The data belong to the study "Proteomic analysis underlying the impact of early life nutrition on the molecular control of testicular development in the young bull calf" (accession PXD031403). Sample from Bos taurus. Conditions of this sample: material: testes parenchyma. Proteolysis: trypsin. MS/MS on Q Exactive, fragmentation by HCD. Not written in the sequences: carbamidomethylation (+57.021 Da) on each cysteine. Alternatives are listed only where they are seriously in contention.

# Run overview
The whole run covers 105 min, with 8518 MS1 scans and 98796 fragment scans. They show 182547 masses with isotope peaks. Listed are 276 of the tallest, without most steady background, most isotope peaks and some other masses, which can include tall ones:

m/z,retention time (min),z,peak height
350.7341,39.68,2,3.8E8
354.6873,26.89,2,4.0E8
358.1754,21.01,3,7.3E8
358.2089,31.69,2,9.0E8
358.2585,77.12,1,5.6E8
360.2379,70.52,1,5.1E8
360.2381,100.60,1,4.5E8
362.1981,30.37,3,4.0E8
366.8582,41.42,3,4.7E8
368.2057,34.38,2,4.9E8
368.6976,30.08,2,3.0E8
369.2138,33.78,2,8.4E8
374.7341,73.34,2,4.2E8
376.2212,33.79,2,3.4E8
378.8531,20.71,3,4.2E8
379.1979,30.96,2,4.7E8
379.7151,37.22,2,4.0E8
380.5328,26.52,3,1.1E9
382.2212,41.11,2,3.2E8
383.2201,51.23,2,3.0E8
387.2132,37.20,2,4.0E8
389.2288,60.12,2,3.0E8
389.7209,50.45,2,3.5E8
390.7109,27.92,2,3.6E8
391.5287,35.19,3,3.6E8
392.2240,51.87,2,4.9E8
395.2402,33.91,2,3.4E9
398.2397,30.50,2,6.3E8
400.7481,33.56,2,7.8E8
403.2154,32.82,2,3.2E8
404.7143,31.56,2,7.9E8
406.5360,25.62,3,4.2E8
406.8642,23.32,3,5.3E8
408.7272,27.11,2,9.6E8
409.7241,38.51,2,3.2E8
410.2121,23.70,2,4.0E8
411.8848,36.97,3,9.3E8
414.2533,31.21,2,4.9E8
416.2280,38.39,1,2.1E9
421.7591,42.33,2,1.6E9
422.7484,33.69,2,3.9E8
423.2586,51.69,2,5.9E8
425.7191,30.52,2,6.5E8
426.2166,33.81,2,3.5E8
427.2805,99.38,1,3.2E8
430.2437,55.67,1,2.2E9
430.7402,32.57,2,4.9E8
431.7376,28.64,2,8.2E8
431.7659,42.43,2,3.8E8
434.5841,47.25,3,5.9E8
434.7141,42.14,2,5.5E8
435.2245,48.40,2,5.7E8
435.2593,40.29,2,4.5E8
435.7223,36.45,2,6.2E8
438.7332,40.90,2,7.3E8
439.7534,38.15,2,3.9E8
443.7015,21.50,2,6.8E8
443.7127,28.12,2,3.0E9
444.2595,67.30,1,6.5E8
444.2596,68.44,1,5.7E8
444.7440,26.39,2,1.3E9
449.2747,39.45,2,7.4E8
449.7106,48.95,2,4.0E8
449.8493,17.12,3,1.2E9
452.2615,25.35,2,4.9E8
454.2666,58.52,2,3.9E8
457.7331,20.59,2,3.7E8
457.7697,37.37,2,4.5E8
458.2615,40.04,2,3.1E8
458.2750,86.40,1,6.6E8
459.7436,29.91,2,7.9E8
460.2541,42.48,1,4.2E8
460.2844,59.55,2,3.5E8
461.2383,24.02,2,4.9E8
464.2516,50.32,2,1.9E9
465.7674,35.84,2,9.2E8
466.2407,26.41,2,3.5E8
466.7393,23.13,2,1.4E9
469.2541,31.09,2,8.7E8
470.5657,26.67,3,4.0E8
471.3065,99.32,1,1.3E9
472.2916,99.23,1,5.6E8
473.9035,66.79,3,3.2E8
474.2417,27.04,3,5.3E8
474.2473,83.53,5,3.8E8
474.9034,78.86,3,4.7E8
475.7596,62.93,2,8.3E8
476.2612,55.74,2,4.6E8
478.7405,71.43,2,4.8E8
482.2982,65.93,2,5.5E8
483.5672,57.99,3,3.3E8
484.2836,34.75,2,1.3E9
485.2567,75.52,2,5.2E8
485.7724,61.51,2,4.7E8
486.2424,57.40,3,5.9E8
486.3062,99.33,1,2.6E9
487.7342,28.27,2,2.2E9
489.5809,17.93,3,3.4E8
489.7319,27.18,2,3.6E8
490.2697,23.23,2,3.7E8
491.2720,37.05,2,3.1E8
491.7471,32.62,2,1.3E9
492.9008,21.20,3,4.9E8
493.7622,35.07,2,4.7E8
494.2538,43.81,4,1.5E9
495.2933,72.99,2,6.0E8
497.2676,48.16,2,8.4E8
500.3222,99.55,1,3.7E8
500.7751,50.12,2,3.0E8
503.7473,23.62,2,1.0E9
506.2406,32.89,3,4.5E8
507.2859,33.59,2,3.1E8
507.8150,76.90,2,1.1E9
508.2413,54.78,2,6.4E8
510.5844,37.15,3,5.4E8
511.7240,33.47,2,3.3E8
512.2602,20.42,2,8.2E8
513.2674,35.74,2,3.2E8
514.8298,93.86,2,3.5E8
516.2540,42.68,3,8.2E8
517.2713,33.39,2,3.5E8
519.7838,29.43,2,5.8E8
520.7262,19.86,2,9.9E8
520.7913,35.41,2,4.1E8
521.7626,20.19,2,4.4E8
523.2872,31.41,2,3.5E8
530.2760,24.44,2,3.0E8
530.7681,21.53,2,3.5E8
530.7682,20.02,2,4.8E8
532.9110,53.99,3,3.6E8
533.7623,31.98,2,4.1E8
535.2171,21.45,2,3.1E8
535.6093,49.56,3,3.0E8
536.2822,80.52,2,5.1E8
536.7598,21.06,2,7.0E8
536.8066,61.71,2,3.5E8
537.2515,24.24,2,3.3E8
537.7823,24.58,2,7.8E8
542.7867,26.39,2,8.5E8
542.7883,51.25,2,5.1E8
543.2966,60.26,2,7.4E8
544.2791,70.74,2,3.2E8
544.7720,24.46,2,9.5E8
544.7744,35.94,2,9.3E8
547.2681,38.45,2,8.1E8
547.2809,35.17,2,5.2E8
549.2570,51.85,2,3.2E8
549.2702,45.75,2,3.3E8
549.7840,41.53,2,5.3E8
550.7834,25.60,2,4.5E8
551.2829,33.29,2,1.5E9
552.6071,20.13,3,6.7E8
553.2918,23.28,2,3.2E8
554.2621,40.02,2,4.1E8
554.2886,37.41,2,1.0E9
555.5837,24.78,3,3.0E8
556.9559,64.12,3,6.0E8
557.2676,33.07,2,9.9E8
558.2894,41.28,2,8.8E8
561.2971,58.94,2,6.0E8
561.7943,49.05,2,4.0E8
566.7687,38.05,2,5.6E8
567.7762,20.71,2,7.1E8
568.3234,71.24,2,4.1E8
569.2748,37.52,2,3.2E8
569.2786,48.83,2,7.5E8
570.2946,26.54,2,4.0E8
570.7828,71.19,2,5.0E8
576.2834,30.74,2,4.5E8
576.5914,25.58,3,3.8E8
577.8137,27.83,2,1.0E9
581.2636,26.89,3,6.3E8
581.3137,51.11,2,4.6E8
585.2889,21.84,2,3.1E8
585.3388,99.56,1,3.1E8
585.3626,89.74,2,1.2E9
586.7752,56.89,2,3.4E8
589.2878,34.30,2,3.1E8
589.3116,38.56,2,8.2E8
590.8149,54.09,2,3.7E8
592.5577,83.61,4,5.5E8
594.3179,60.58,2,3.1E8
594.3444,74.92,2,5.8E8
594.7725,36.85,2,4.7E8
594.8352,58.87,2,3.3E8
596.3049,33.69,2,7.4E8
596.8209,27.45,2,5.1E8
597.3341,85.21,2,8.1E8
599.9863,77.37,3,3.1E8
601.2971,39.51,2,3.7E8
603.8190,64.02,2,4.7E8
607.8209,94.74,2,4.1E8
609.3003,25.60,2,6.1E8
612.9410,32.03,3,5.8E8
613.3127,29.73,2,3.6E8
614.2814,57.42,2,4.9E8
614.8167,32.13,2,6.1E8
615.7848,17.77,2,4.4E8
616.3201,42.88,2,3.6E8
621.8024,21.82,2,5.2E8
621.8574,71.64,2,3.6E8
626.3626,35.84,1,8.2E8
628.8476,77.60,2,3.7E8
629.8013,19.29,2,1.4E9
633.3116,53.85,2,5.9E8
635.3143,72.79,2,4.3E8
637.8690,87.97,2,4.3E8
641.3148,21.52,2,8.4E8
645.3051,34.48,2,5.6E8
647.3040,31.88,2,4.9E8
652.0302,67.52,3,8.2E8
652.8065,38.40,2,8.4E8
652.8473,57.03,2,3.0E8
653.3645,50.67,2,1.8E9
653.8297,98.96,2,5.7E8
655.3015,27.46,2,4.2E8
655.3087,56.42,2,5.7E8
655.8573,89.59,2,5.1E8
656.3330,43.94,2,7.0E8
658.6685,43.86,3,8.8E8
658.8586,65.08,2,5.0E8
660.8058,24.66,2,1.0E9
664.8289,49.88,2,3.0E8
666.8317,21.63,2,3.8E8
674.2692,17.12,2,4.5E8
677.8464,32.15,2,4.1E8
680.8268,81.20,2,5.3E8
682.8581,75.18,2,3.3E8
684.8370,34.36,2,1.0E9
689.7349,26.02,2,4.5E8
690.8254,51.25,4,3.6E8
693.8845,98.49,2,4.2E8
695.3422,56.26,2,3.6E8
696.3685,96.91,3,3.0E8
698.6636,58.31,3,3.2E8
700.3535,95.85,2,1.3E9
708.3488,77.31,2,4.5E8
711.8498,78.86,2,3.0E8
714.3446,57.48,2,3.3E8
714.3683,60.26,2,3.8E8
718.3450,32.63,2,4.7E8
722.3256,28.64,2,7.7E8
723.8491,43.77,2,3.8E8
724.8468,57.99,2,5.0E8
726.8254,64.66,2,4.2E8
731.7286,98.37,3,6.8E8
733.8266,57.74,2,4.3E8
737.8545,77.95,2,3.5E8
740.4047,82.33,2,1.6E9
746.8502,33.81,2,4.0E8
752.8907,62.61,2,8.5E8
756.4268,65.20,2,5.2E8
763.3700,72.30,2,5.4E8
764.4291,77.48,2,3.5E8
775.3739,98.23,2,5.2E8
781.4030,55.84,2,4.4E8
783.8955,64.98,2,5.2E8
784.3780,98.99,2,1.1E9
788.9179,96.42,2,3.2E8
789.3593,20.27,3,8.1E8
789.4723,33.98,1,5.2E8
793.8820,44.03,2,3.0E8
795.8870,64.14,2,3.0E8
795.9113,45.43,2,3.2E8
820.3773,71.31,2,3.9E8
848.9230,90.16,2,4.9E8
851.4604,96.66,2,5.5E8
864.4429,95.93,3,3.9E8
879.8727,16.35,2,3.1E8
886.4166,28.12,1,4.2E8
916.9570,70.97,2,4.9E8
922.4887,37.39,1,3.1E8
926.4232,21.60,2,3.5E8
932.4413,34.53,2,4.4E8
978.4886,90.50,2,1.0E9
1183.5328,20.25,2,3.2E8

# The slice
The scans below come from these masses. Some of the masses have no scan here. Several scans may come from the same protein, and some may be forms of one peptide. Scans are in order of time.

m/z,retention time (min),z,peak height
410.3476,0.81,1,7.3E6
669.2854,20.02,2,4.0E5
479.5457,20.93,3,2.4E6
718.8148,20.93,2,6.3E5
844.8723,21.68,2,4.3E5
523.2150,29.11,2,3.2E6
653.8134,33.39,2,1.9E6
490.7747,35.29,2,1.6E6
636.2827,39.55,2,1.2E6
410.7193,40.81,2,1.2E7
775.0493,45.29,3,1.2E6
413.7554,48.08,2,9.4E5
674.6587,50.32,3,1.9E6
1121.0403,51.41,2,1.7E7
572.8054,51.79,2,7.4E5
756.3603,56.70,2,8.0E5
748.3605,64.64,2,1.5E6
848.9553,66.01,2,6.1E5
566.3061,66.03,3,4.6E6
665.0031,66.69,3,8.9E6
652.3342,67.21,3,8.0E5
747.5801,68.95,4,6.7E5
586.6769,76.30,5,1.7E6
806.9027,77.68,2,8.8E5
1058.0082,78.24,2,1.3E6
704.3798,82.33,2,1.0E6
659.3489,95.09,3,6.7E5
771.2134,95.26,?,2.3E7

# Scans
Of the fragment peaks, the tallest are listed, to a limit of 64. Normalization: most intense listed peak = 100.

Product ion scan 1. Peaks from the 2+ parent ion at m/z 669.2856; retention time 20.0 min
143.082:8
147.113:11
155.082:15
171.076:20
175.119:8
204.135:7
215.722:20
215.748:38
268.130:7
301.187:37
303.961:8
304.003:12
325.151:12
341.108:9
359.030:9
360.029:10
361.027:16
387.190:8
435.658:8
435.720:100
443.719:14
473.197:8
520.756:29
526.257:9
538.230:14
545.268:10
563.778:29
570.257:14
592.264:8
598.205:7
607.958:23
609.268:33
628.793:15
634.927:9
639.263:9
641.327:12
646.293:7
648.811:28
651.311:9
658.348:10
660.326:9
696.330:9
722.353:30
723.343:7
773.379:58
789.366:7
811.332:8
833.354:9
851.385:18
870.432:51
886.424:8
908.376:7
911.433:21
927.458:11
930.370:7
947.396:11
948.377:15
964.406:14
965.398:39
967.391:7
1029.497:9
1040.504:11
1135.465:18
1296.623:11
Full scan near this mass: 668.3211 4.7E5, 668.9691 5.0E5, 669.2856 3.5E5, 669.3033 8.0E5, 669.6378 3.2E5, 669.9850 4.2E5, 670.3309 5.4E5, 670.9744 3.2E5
Sequence: EDNQEIASM[+15.9949]ER
Posterior probability: 90%
Fragment annotation: y1 = 175.119, b3-18 = 341.108, y4 = 538.230, y5-64 = 545.268, y5 = 609.268, y6 = 722.353, y9-64 = 1029.497

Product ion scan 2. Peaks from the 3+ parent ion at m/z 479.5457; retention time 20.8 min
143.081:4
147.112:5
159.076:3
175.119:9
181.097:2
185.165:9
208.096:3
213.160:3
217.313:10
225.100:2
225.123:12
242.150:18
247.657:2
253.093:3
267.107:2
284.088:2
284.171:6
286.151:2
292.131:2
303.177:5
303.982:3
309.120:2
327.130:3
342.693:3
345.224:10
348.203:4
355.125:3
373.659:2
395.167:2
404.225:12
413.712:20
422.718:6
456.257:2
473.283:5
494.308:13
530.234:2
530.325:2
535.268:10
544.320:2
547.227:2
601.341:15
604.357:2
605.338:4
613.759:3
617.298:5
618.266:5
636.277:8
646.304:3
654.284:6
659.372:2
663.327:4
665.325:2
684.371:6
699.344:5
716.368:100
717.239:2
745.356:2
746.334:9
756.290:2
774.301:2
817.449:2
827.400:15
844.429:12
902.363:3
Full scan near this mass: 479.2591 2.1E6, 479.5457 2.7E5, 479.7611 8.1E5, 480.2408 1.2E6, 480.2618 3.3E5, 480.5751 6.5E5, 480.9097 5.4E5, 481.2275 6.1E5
Sequence: AADHYSEQMTQR
Posterior probability: 90%
Fragment annotation: b2 = 143.081, y1 = 175.119, y2-17 = 286.151, y2 = 303.177, b4 = 395.167, y3 = 404.225, y4 = 535.268, y5-17 = 646.304, y5 = 663.327, b7-18 = 756.290, b7 = 774.301, b8 = 902.363

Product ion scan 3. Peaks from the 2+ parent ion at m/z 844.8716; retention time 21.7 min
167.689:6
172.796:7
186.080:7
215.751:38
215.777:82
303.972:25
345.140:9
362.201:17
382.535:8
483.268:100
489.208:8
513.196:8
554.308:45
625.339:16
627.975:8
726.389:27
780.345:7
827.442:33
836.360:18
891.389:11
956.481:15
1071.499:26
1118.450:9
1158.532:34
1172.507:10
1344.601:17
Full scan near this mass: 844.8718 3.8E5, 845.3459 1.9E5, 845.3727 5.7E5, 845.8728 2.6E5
Sequence: GGETGESDETTAAPGGPR
Posterior probability: 99%
Fragment annotation: b4 = 345.140, y5 = 483.268, b6-18 = 513.196, y6 = 554.308, y7 = 625.339, y8 = 726.389, y9 = 827.442, precursor-17^2 = 836.360, y10 = 956.481, y11 = 1071.499, y12 = 1158.532, y14 = 1344.601

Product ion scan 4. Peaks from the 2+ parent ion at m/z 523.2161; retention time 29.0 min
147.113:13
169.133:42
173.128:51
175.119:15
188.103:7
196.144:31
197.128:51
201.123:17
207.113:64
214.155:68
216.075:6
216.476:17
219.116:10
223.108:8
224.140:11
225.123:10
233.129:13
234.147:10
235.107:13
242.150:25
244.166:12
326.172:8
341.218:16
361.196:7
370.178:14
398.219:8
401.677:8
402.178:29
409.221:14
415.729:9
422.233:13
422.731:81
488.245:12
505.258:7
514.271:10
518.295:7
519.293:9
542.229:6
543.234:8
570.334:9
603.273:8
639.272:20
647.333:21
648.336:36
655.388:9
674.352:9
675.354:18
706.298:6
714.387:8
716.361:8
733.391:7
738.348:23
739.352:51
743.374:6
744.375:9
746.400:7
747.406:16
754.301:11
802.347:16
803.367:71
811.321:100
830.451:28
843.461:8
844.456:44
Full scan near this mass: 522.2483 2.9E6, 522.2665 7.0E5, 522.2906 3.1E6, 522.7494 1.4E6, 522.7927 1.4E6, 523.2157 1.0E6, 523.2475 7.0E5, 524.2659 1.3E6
Sequence: AYGDDDFSR
Posterior probability: 99%
Fragment annotation: y1 = 175.119, a2 = 207.113, b2 = 235.107, y3 = 409.221, y5 = 639.272, y6 = 754.301, y7 = 811.321
Likely co-fragmented peptide: TVPVEAVNSK, 2+, precursor 522.29. Ions: y1 = 147.113, b2 = 201.123, y2 = 234.147, y5 = 518.295, y6 = 647.333, y7 = 746.400, y8 = 843.461

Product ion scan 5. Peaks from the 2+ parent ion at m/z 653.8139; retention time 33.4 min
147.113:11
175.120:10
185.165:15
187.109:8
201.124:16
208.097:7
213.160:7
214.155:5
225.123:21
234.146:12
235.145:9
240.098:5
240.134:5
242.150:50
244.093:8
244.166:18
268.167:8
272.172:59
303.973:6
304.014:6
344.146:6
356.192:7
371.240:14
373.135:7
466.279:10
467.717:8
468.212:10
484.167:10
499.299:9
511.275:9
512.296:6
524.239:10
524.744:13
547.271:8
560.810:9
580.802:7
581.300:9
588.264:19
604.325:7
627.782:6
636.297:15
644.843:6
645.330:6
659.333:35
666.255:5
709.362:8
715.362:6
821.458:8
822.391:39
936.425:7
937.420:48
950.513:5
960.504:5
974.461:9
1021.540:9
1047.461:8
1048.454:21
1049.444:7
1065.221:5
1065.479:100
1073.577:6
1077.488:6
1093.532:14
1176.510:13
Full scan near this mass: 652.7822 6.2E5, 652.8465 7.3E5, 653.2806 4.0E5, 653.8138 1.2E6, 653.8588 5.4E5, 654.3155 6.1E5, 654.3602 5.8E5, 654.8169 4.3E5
Sequence: LQQDYCQVPR
Posterior probability: 99%
Fragment annotation: y1 = 175.120, a2 = 214.155, b2-17 = 225.123, b2 = 242.150, internal QD = 244.093, y2 = 272.172, y3 = 371.240, b4-17 = 468.212, y4 = 499.299, y8-18^2 = 524.239, y8-18^2 13C = 524.744, y9-18^2 = 588.264, y5 = 659.333, y6 = 822.391, y7 = 937.420, y8-18 = 1047.461, y8-17 = 1048.454, y8 = 1065.479, y9-17 = 1176.510

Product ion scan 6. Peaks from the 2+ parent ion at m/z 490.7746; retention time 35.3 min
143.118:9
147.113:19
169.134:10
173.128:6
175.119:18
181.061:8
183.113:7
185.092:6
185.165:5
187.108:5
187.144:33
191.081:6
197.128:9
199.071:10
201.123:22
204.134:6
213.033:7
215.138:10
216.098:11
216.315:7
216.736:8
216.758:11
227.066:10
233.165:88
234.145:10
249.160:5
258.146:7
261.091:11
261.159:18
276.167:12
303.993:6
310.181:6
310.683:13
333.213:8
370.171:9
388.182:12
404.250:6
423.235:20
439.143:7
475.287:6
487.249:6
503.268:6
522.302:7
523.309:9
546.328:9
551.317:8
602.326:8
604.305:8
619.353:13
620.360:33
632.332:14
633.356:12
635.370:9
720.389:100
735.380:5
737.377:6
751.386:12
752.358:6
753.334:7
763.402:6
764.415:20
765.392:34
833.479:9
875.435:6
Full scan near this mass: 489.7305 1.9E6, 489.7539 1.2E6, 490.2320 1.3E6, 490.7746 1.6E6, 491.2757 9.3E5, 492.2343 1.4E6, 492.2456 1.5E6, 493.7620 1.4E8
Sequence: FLSSAAAVSK
Posterior probability: 99%
Fragment annotation: y1 = 147.113, a2 = 233.165, y2 = 234.145, internal AVS = 258.146, b2 = 261.159, y3 = 333.213, y4 = 404.250, y5 = 475.287, y6 = 546.328, y7 = 633.356, y8 = 720.389, y9 = 833.479

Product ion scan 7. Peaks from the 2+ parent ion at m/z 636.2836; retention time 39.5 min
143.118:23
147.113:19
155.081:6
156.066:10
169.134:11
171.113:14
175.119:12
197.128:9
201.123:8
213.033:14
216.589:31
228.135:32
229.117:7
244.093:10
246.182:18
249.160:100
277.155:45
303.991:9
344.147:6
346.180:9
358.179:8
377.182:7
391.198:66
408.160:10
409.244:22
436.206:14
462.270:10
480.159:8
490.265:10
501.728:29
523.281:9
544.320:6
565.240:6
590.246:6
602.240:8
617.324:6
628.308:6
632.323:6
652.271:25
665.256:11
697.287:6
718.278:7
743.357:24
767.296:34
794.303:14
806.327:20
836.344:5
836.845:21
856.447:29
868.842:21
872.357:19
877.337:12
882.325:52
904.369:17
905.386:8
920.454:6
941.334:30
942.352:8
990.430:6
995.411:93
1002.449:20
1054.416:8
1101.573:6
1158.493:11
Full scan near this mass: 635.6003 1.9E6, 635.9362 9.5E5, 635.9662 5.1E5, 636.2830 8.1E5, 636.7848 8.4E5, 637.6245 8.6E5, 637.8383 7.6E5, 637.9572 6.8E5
Sequence: LYLDDSETCR
Posterior probability: 99%
Fragment annotation: y1 = 175.119, a2 = 249.160, b2 = 277.155, internal LDD = 344.147, y4 = 565.240, y5 = 652.271, y6 = 767.296, y7 = 882.325, y8 = 995.411

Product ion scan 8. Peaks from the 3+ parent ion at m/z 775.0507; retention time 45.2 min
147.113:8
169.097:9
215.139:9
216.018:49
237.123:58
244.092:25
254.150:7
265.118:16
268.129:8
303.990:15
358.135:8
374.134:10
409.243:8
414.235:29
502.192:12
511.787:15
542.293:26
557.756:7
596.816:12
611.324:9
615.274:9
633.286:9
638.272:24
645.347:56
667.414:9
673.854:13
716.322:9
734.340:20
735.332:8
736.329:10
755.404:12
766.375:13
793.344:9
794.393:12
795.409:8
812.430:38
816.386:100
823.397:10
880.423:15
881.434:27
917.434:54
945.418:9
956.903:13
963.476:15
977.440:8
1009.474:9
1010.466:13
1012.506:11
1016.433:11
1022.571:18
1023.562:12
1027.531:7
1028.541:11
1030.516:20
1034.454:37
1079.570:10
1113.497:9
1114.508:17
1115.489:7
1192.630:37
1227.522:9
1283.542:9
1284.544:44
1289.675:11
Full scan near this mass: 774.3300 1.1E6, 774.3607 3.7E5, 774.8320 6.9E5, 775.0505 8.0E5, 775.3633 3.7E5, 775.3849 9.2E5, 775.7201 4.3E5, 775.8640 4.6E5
Sequence: unassigned
Some peaks fit a peptide that may have been co-isolated: TYGGCEGPDAMYVK, 2+, precursor 774.33. Ions: y1 = 147.113, b2 = 265.118, y3 = 409.243, y5 = 611.324, y7 = 823.397, y8 = 880.423, y12 = 1283.542

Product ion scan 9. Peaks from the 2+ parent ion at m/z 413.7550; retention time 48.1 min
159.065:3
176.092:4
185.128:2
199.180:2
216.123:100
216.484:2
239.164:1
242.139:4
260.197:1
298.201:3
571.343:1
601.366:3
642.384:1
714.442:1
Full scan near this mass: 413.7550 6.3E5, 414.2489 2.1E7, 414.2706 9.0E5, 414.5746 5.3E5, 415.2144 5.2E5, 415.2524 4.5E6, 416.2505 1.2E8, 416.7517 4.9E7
Sequence: LAAPVDLK
Posterior probability: 90%
Fragment annotation: b2 = 185.128, y2 = 260.197, y5 = 571.343, y6 = 642.384

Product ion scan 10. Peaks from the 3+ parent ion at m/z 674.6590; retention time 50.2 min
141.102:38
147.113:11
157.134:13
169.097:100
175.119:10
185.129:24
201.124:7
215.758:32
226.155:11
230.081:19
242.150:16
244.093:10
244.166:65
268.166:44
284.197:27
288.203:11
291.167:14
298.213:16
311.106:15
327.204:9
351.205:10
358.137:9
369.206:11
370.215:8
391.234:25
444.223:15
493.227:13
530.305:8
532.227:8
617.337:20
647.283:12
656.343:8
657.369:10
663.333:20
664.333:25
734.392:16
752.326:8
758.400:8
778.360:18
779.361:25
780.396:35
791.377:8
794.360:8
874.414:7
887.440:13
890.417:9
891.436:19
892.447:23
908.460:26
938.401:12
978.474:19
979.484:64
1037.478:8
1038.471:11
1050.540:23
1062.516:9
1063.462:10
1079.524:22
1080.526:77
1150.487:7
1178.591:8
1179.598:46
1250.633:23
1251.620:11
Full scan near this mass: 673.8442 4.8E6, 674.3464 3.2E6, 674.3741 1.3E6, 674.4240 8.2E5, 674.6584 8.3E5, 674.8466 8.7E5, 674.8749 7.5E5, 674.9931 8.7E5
Sequence: GFHQLHGVDGSPGMLDQAR
Posterior probability: 60%
Other contenders: IQLEHHISPGDFPDCQK with an M+1 precursor, 15%
More than one peptide fits the precursor and some of the fragments.
Fragment annotation (best match): y1 = 175.119, y8^2 = 444.223, y8 = 887.440
Likely co-fragmented peptide: ALIAAQYSGAQVR, 2+, precursor 674.37. Ions: b2 = 185.129, b3 = 298.213, y5 = 530.305, y6 = 617.337, y7 = 780.396, y8 = 908.460, y10 = 1050.540

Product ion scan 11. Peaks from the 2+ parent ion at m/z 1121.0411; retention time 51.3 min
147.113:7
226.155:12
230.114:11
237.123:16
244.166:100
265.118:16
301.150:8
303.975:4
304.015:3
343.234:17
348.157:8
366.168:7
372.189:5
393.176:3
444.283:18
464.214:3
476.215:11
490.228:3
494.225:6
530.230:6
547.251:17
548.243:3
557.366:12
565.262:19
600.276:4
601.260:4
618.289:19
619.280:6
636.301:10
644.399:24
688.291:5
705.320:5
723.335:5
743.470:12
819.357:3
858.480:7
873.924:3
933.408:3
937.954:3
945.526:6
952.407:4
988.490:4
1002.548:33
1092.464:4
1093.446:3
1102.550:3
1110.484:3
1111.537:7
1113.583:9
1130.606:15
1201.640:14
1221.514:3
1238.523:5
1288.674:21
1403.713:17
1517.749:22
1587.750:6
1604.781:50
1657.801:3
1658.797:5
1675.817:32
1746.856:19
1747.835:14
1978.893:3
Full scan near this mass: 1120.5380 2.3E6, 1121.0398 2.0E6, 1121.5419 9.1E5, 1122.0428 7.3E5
Sequence: TYTQAASNDSAQGSDVSLTVPK with an M+1 precursor
Posterior probability: 90%
Fragment annotation: y1 = 147.113, y2-18 = 226.155, internal TQ = 230.114, a2 = 237.123, y2 = 244.166, b2 = 265.118, internal TQA = 301.150, y3 = 343.234, b3-18 = 348.157, b3 = 366.168, internal TQAA = 372.189, internal YTQ = 393.176, y4 = 444.283, internal YTQA = 464.214, b4-18 = 476.215, b4 = 494.225, b5-18 = 547.251, y5 = 557.366, b5 = 565.262, b6-18 = 618.289, b6 = 636.301, y6 = 644.399, b7-18 = 705.320, b7 = 723.335, y7 = 743.470, b8-18 = 819.357, y18^2 = 873.924, y19^2 = 937.954, y9 = 945.526, b9 = 952.407, y20^2 = 988.490, y10 = 1002.548, b11-18 = 1092.464, b11-17 = 1093.446, precursor-18^2 = 1111.537, y11-17 = 1113.583, y11 = 1130.606, y12 = 1201.640, b12-17 = 1221.514, b12 = 1238.523, y13 = 1288.674, y14 = 1403.713, y15 = 1517.749, y16-17 = 1587.750, y16 = 1604.781, y17-18 = 1657.801, y17-17 = 1658.797, y17 = 1675.817, y18 = 1746.856, b20-18 = 1978.893

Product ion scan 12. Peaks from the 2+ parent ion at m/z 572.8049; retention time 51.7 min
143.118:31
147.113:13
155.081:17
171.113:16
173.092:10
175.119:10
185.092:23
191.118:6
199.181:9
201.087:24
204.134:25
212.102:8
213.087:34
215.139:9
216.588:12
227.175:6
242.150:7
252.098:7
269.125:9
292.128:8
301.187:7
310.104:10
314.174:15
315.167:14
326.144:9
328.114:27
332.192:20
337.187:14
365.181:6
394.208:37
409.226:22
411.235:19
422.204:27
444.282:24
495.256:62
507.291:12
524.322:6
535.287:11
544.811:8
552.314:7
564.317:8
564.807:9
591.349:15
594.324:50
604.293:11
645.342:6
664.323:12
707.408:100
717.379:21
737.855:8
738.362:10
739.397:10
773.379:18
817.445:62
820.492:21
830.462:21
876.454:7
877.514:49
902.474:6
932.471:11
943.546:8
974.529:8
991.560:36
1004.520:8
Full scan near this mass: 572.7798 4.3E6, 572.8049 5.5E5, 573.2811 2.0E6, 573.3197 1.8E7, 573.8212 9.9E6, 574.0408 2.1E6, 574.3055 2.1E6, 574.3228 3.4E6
Sequence: EIASVLCAPGK
Posterior probability: 90%
Fragment annotation: y1 = 147.113, y2 = 204.134, a2 = 215.139, y3 = 301.187, b3 = 314.174, y6 = 645.342, b7 = 773.379, y9 = 902.474
Likely co-fragmented peptide: GPNGLLVYQGK, 2+, precursor 573.32. Ions: b2 = 155.081, b3 = 269.125, b4 = 326.144, y3 = 332.192, y4 = 495.256, b6 = 552.314, y5 = 594.324, y6 = 707.408, y7 = 820.492, y8 = 877.514, y9 = 991.560

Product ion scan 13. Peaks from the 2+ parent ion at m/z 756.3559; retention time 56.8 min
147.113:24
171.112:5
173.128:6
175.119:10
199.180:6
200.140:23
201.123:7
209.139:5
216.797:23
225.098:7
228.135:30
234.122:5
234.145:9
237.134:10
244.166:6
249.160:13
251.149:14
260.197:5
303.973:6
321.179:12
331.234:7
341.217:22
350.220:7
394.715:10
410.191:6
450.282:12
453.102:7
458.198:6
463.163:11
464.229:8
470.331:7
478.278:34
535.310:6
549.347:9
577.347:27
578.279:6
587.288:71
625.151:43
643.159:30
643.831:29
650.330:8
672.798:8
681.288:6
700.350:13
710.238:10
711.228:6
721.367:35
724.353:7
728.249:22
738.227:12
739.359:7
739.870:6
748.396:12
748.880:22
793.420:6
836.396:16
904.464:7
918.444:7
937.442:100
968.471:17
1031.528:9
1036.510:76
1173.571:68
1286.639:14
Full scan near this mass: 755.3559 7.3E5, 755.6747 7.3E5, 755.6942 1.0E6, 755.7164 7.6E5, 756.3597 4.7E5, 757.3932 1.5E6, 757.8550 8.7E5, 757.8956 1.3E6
Sequence: EGFM[+15.9949]LQNEEASIK
Posterior probability: 90%
Fragment annotation: y1 = 147.113, y2 = 260.197, b4-18 = 463.163, precursor-64^2 = 724.353, y8 = 918.444, y9 = 1031.528

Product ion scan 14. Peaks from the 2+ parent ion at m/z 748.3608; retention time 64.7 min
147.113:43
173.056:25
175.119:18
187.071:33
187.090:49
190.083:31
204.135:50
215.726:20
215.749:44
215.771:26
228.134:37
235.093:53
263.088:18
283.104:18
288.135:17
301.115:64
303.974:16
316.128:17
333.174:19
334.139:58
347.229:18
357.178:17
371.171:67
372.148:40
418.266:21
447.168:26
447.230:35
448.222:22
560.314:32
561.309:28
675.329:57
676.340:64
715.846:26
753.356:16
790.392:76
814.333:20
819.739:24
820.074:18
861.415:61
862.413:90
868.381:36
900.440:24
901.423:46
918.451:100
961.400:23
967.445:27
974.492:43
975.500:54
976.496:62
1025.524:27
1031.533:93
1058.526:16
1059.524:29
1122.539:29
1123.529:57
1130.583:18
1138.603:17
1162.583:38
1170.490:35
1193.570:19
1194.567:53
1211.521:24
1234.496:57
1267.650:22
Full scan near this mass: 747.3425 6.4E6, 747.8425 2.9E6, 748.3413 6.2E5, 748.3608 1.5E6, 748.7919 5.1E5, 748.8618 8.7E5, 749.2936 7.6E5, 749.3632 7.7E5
Compared with scan 13, this peptide measures about 15.99 Da lighter. Recurring here: scan 13's y1, y8 and y9.
Sequence: EGFMLQNEEASIK
Posterior probability: 99%
Fragment annotation: y1 = 147.113, b2 = 187.071, b3-18 = 316.128, b3 = 334.139, y3 = 347.229, y4 = 418.266, b4-18 = 447.168, y12-17^2 = 675.329, y7 = 790.392, y8-18 = 900.440, y8-17 = 901.423, y8 = 918.451, y9 = 1031.533, y10 = 1162.583
Likely co-fragmented peptide: DGQAM[+15.9949]LWDLNEGK, 2+, precursor 746.84. Ions: b2 = 173.056, y2 = 204.135, b3 = 301.115, y3 = 333.174, y7 = 861.415, y8 = 974.492

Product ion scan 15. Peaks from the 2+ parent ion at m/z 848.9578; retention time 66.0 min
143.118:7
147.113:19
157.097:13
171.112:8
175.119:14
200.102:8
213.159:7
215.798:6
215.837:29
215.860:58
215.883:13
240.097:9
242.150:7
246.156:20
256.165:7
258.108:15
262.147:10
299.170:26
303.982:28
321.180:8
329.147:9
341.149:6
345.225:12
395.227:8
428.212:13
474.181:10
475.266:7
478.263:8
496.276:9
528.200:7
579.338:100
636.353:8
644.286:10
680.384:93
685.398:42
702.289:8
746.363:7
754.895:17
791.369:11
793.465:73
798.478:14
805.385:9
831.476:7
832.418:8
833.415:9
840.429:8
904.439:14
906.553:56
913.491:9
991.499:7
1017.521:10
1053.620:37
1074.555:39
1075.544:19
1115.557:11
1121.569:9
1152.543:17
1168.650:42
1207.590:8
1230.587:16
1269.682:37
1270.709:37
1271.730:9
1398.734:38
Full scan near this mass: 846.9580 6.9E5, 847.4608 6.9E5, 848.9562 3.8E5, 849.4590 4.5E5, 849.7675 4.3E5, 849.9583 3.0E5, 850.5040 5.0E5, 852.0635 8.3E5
Sequence: VAQETDFLITPHVAR
Posterior probability: 99%
Fragment annotation: a2 = 143.118, b2 = 171.112, y1 = 175.119, internal AQ = 200.102, internal QE-18 = 240.097, y2 = 246.156, internal QE = 258.108, b3 = 299.170, internal AQE = 329.147, y3 = 345.225, b4 = 428.212, internal QETD = 474.181, y5 = 579.338, b6 = 644.286, y6 = 680.384, y13-18^2 = 754.895, y7 = 793.465, precursor-17^2 = 840.429, b8 = 904.439, y8 = 906.553, b9 = 1017.521, y9 = 1053.620, y10 = 1168.650, y11 = 1269.682, y12 = 1398.734

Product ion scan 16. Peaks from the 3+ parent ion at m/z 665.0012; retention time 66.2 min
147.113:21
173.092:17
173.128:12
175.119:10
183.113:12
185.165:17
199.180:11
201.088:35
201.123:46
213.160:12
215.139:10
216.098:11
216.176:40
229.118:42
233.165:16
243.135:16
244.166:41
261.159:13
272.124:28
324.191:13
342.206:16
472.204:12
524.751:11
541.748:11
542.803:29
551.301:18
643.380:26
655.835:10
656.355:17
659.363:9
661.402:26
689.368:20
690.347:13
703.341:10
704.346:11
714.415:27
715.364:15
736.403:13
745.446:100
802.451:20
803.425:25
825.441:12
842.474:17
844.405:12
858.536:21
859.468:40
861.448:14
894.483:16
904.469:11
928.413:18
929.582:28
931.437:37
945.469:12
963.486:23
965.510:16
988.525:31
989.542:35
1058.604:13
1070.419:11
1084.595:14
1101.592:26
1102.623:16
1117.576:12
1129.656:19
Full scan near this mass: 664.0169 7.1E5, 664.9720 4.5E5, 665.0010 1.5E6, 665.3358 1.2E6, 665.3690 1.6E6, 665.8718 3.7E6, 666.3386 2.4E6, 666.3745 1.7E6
Sequence: ELLHNIENVSEDQLDPK
Posterior probability: 90%
Fragment annotation: y1 = 147.113, a2 = 215.139, b2 = 243.135, y2 = 244.166, y6 = 715.364, y7 = 844.405, y8 = 931.437, b8 = 963.486

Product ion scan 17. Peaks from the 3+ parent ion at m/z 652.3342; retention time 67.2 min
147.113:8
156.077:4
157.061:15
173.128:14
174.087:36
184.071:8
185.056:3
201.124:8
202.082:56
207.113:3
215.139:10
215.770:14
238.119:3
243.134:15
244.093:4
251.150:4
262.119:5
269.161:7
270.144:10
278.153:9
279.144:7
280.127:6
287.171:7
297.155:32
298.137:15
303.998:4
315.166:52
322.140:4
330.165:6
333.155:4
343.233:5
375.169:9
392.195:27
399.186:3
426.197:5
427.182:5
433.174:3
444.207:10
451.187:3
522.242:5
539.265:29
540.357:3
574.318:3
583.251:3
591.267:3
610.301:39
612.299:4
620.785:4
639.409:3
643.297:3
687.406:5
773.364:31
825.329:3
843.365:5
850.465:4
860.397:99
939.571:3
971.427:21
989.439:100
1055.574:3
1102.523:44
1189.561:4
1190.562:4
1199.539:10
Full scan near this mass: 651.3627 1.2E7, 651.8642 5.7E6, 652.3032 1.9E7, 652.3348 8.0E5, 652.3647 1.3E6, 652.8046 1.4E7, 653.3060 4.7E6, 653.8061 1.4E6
Sequence: LNGHPITEDQYLENALK
Posterior probability: 90%
Fragment annotation: y1 = 147.113, y5 = 574.318, y6 = 687.406, y7 = 850.465
Likely co-fragmented peptide: NSLESYAFNMK, 2+, precursor 652.30. Ions: b2 = 202.082, y2 = 278.153, b3 = 315.166, y3 = 392.195, b4 = 444.207, y4 = 539.265, y5 = 610.301, y6 = 773.364, y7 = 860.397, y8 = 989.439, y9 = 1102.523, y10 = 1189.561

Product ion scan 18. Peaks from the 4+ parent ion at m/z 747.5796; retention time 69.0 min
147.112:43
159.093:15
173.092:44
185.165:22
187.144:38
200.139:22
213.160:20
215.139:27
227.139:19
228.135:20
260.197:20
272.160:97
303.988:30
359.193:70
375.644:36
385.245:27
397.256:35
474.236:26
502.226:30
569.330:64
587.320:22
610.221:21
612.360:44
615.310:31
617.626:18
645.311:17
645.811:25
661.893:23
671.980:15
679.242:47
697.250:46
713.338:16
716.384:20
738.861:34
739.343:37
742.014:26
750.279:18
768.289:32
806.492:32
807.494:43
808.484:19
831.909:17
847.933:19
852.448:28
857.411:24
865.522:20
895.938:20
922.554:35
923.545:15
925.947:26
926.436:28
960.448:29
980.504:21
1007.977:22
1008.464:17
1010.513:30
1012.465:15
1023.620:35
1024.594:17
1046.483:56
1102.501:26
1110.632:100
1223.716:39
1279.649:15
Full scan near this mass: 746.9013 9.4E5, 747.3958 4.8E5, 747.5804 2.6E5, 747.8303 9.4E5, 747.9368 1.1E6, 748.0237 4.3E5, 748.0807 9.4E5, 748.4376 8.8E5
Sequence: GHDADGGSAQGDEEDDGPHFEPVVPLPDK
Posterior probability: 90%
Fragment annotation: y1 = 147.112, y3 = 359.193, b9-18^2 = 375.644, y5 = 569.330, b7 = 610.221, b8-18 = 679.242, b8 = 697.250, y13^2 = 716.384, b9-18 = 750.279, b9 = 768.289, y16^2 = 895.938, y17^2 = 960.448, y19^2 = 1046.483

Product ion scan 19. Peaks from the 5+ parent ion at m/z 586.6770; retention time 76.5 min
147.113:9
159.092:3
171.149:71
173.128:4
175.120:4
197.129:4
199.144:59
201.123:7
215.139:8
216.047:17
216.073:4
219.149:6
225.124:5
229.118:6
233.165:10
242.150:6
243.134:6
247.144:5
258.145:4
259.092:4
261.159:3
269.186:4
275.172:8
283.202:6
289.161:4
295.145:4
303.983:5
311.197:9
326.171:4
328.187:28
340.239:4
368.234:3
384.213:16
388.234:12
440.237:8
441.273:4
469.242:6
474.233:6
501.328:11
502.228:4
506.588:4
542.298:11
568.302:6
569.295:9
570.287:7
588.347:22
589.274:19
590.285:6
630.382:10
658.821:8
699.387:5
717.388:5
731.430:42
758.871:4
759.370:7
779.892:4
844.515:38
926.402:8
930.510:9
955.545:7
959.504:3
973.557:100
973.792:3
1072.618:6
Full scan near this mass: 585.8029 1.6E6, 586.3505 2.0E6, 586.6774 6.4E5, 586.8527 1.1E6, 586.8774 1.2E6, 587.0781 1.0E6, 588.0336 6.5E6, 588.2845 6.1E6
Sequence: none found

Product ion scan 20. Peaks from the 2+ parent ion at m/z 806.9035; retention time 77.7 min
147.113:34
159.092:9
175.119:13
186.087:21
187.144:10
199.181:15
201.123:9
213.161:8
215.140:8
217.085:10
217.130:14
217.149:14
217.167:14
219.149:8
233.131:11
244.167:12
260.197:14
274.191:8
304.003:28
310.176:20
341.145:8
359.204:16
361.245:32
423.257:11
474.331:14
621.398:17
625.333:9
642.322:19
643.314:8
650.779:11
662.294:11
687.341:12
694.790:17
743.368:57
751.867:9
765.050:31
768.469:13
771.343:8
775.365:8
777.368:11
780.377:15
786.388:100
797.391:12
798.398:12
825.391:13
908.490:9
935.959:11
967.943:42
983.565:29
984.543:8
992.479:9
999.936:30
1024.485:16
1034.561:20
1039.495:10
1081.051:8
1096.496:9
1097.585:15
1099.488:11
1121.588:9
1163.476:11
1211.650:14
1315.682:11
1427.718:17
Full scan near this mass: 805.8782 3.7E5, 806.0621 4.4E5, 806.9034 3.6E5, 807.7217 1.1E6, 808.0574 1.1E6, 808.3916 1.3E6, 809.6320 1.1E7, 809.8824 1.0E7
Sequence: GQDTNNSQFFITLK
Posterior probability: 99%
Fragment annotation: y1 = 147.113, b2 = 186.087, y2 = 260.197, y3 = 361.245, y4 = 474.331, y5 = 621.398, y6 = 768.469, precursor-17^2 = 798.398, y8 = 983.565, y9 = 1097.585, y10 = 1211.650, y12 = 1427.718

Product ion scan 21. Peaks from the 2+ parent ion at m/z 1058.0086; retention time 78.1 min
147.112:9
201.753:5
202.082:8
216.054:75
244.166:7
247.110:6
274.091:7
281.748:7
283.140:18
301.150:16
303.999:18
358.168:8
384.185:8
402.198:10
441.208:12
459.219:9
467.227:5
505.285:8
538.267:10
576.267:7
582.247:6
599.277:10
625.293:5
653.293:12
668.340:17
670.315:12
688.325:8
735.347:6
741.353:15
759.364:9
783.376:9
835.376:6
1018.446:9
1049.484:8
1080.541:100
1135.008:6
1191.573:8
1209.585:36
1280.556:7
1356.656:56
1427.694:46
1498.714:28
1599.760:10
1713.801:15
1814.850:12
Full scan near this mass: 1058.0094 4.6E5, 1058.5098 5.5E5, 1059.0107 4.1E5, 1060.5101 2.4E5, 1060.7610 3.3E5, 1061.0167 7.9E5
Sequence: NSVTGGTAAFEPSLDYCVVK
Posterior probability: 99%
Fragment annotation: y1 = 147.112, b2 = 202.082, b3-18 = 283.140, b3 = 301.150, b4-18 = 384.185, b4 = 402.198, b5-18 = 441.208, b5 = 459.219, y4 = 505.285, internal PSLDY = 576.267, b7-18 = 599.277, y5 = 668.340, b8-18 = 670.315, b8 = 688.325, b9-18 = 741.353, b9 = 759.364, y6 = 783.376, b11-17 = 1018.446, precursor-17^2 = 1049.484, y9 = 1080.541, y10-18 = 1191.573, y10 = 1209.585, y11 = 1356.656, y12 = 1427.694, y13 = 1498.714, y14 = 1599.760, y16 = 1713.801, y17 = 1814.850

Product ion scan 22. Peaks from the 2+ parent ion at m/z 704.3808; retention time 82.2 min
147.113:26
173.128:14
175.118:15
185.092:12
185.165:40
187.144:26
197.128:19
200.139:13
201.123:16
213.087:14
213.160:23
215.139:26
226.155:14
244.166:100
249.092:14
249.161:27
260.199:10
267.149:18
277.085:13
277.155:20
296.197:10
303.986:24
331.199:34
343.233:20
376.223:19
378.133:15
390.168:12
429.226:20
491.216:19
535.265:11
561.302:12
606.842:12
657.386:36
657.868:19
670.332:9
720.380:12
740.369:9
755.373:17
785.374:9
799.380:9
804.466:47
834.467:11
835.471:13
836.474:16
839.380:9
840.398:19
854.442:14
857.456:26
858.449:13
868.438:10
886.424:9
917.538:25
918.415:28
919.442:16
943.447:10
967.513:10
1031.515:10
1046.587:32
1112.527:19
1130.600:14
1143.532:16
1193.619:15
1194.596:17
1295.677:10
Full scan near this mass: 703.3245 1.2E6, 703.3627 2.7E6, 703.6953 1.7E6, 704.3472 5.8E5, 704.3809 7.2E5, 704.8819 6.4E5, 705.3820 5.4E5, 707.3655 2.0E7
Sequence: ITM[+15.9949]ELFSNIVPK
Posterior probability: 99%
Fragment annotation: y1 = 147.113, a2 = 187.144, b2-18 = 197.128, b2 = 215.139, y2-18 = 226.155, y2 = 244.166, y3 = 343.233, internal TM[+15.9949]E = 378.133, internal M[+15.9949]EL = 390.168, b4 = 491.216, y6 = 657.386, y7 = 804.466, y8 = 917.538, y9 = 1046.587, y10 = 1193.619

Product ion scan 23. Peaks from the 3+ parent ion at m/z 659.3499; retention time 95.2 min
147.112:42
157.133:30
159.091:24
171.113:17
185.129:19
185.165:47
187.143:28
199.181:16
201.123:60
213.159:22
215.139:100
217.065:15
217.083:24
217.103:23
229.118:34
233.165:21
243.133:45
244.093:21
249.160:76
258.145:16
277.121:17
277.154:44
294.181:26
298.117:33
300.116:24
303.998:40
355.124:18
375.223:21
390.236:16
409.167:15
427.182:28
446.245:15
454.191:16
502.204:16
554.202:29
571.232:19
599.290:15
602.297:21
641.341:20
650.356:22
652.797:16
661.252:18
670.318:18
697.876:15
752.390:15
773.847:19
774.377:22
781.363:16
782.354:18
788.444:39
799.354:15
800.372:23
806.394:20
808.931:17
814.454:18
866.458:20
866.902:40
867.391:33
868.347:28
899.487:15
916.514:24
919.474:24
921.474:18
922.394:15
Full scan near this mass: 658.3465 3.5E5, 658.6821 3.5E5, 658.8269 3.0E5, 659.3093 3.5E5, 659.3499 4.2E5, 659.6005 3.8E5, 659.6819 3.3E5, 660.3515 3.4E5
Sequence: ENEVLQSFLQSQVVVEK
Posterior probability: 90%
Fragment annotation: y1 = 147.112, b2 = 244.093, y2-18 = 258.145, b3-18 = 355.124, y3 = 375.223, b4-18 = 454.191, b7-18 = 782.354, y7 = 788.444, b7 = 800.372, y8-17 = 899.487, y8 = 916.514

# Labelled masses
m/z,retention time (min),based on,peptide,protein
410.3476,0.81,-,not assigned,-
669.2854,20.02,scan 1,EDNQEIASM[+15.9949]ER,IFT74
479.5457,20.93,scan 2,AADHYSEQMTQR,Guanylate binding protein family member 6 (F1N1I1)
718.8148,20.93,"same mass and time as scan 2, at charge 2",AADHYSEQMTQR,Guanylate binding protein family member 6 (F1N1I1)
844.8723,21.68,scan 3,GGETGESDETTAAPGGPR,TAF11
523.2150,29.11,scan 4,AYGDDDFSR,SAP30BP
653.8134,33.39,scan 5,LQQDYCQVPR,Guanylate binding protein family member 6 (F1N1I1)
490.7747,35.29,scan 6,FLSSAAAVSK,CAD
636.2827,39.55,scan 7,LYLDDSETCR,RANBP2
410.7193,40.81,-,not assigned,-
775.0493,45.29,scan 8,not assigned,-
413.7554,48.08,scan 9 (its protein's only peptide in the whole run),LAAPVDLK,POLD3 (rests on one peptide)
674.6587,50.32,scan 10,GFHQLHGVDGSPGMLDQAR (uncertain),"METTL27, if the peptide is right"
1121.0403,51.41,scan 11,TYTQAASNDSAQGSDVSLTVPK with an M+1 precursor,-
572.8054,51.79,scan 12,EIASVLCAPGK,Guanylate binding protein family member 6 (F1N1I1)
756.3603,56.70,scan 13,EGFM[+15.9949]LQNEEASIK,Guanylate binding protein family member 6 (F1N1I1)
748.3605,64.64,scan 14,EGFMLQNEEASIK,Guanylate binding protein family member 6 (F1N1I1)
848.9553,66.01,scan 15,VAQETDFLITPHVAR,RANBP2
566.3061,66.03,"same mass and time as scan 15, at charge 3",VAQETDFLITPHVAR,RANBP2
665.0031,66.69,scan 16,ELLHNIENVSEDQLDPK,Guanylate binding protein family member 6 (F1N1I1)
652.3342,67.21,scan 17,LNGHPITEDQYLENALK,Guanylate binding protein family member 6 (F1N1I1)
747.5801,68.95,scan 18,GHDADGGSAQGDEEDDGPHFEPVVPLPDK,RANBP2
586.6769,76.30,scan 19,not assigned,-
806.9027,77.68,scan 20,GQDTNNSQFFITLK,RANBP2
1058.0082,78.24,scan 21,NSVTGGTAAFEPSLDYCVVK,CAD
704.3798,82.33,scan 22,ITM[+15.9949]ELFSNIVPK,RANBP2
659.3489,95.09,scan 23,ENEVLQSFLQSQVVVEK,Guanylate binding protein family member 6 (F1N1I1)
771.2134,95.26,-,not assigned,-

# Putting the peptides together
- Scans 2, 5, 12, 13, 14, 16, 17 and 23: 7 peptides of Guanylate binding protein family member 6 (LOC513659, F1N1I1). These scans cover residues 189-205, 244-260, 330-341, 392-404, 442-451, 456-472 and 603-613 of its 628 residues.
- Scans 6 and 21: 2 peptides of Multifunctional protein CAD (CAD, A0AAA9SJJ8). These scans cover residues 726-745 and 1116-1125 of its 2248 residues.
- Scans 7, 15, 18, 20 and 22: 5 peptides of E3 SUMO-protein ligase RanBP2 (RANBP2, A0A3Q1LLS4). These scans cover residues 1231-1259, 2338-2352, 2586-2595, 2973-2984 and 3057-3070 of its 3117 residues.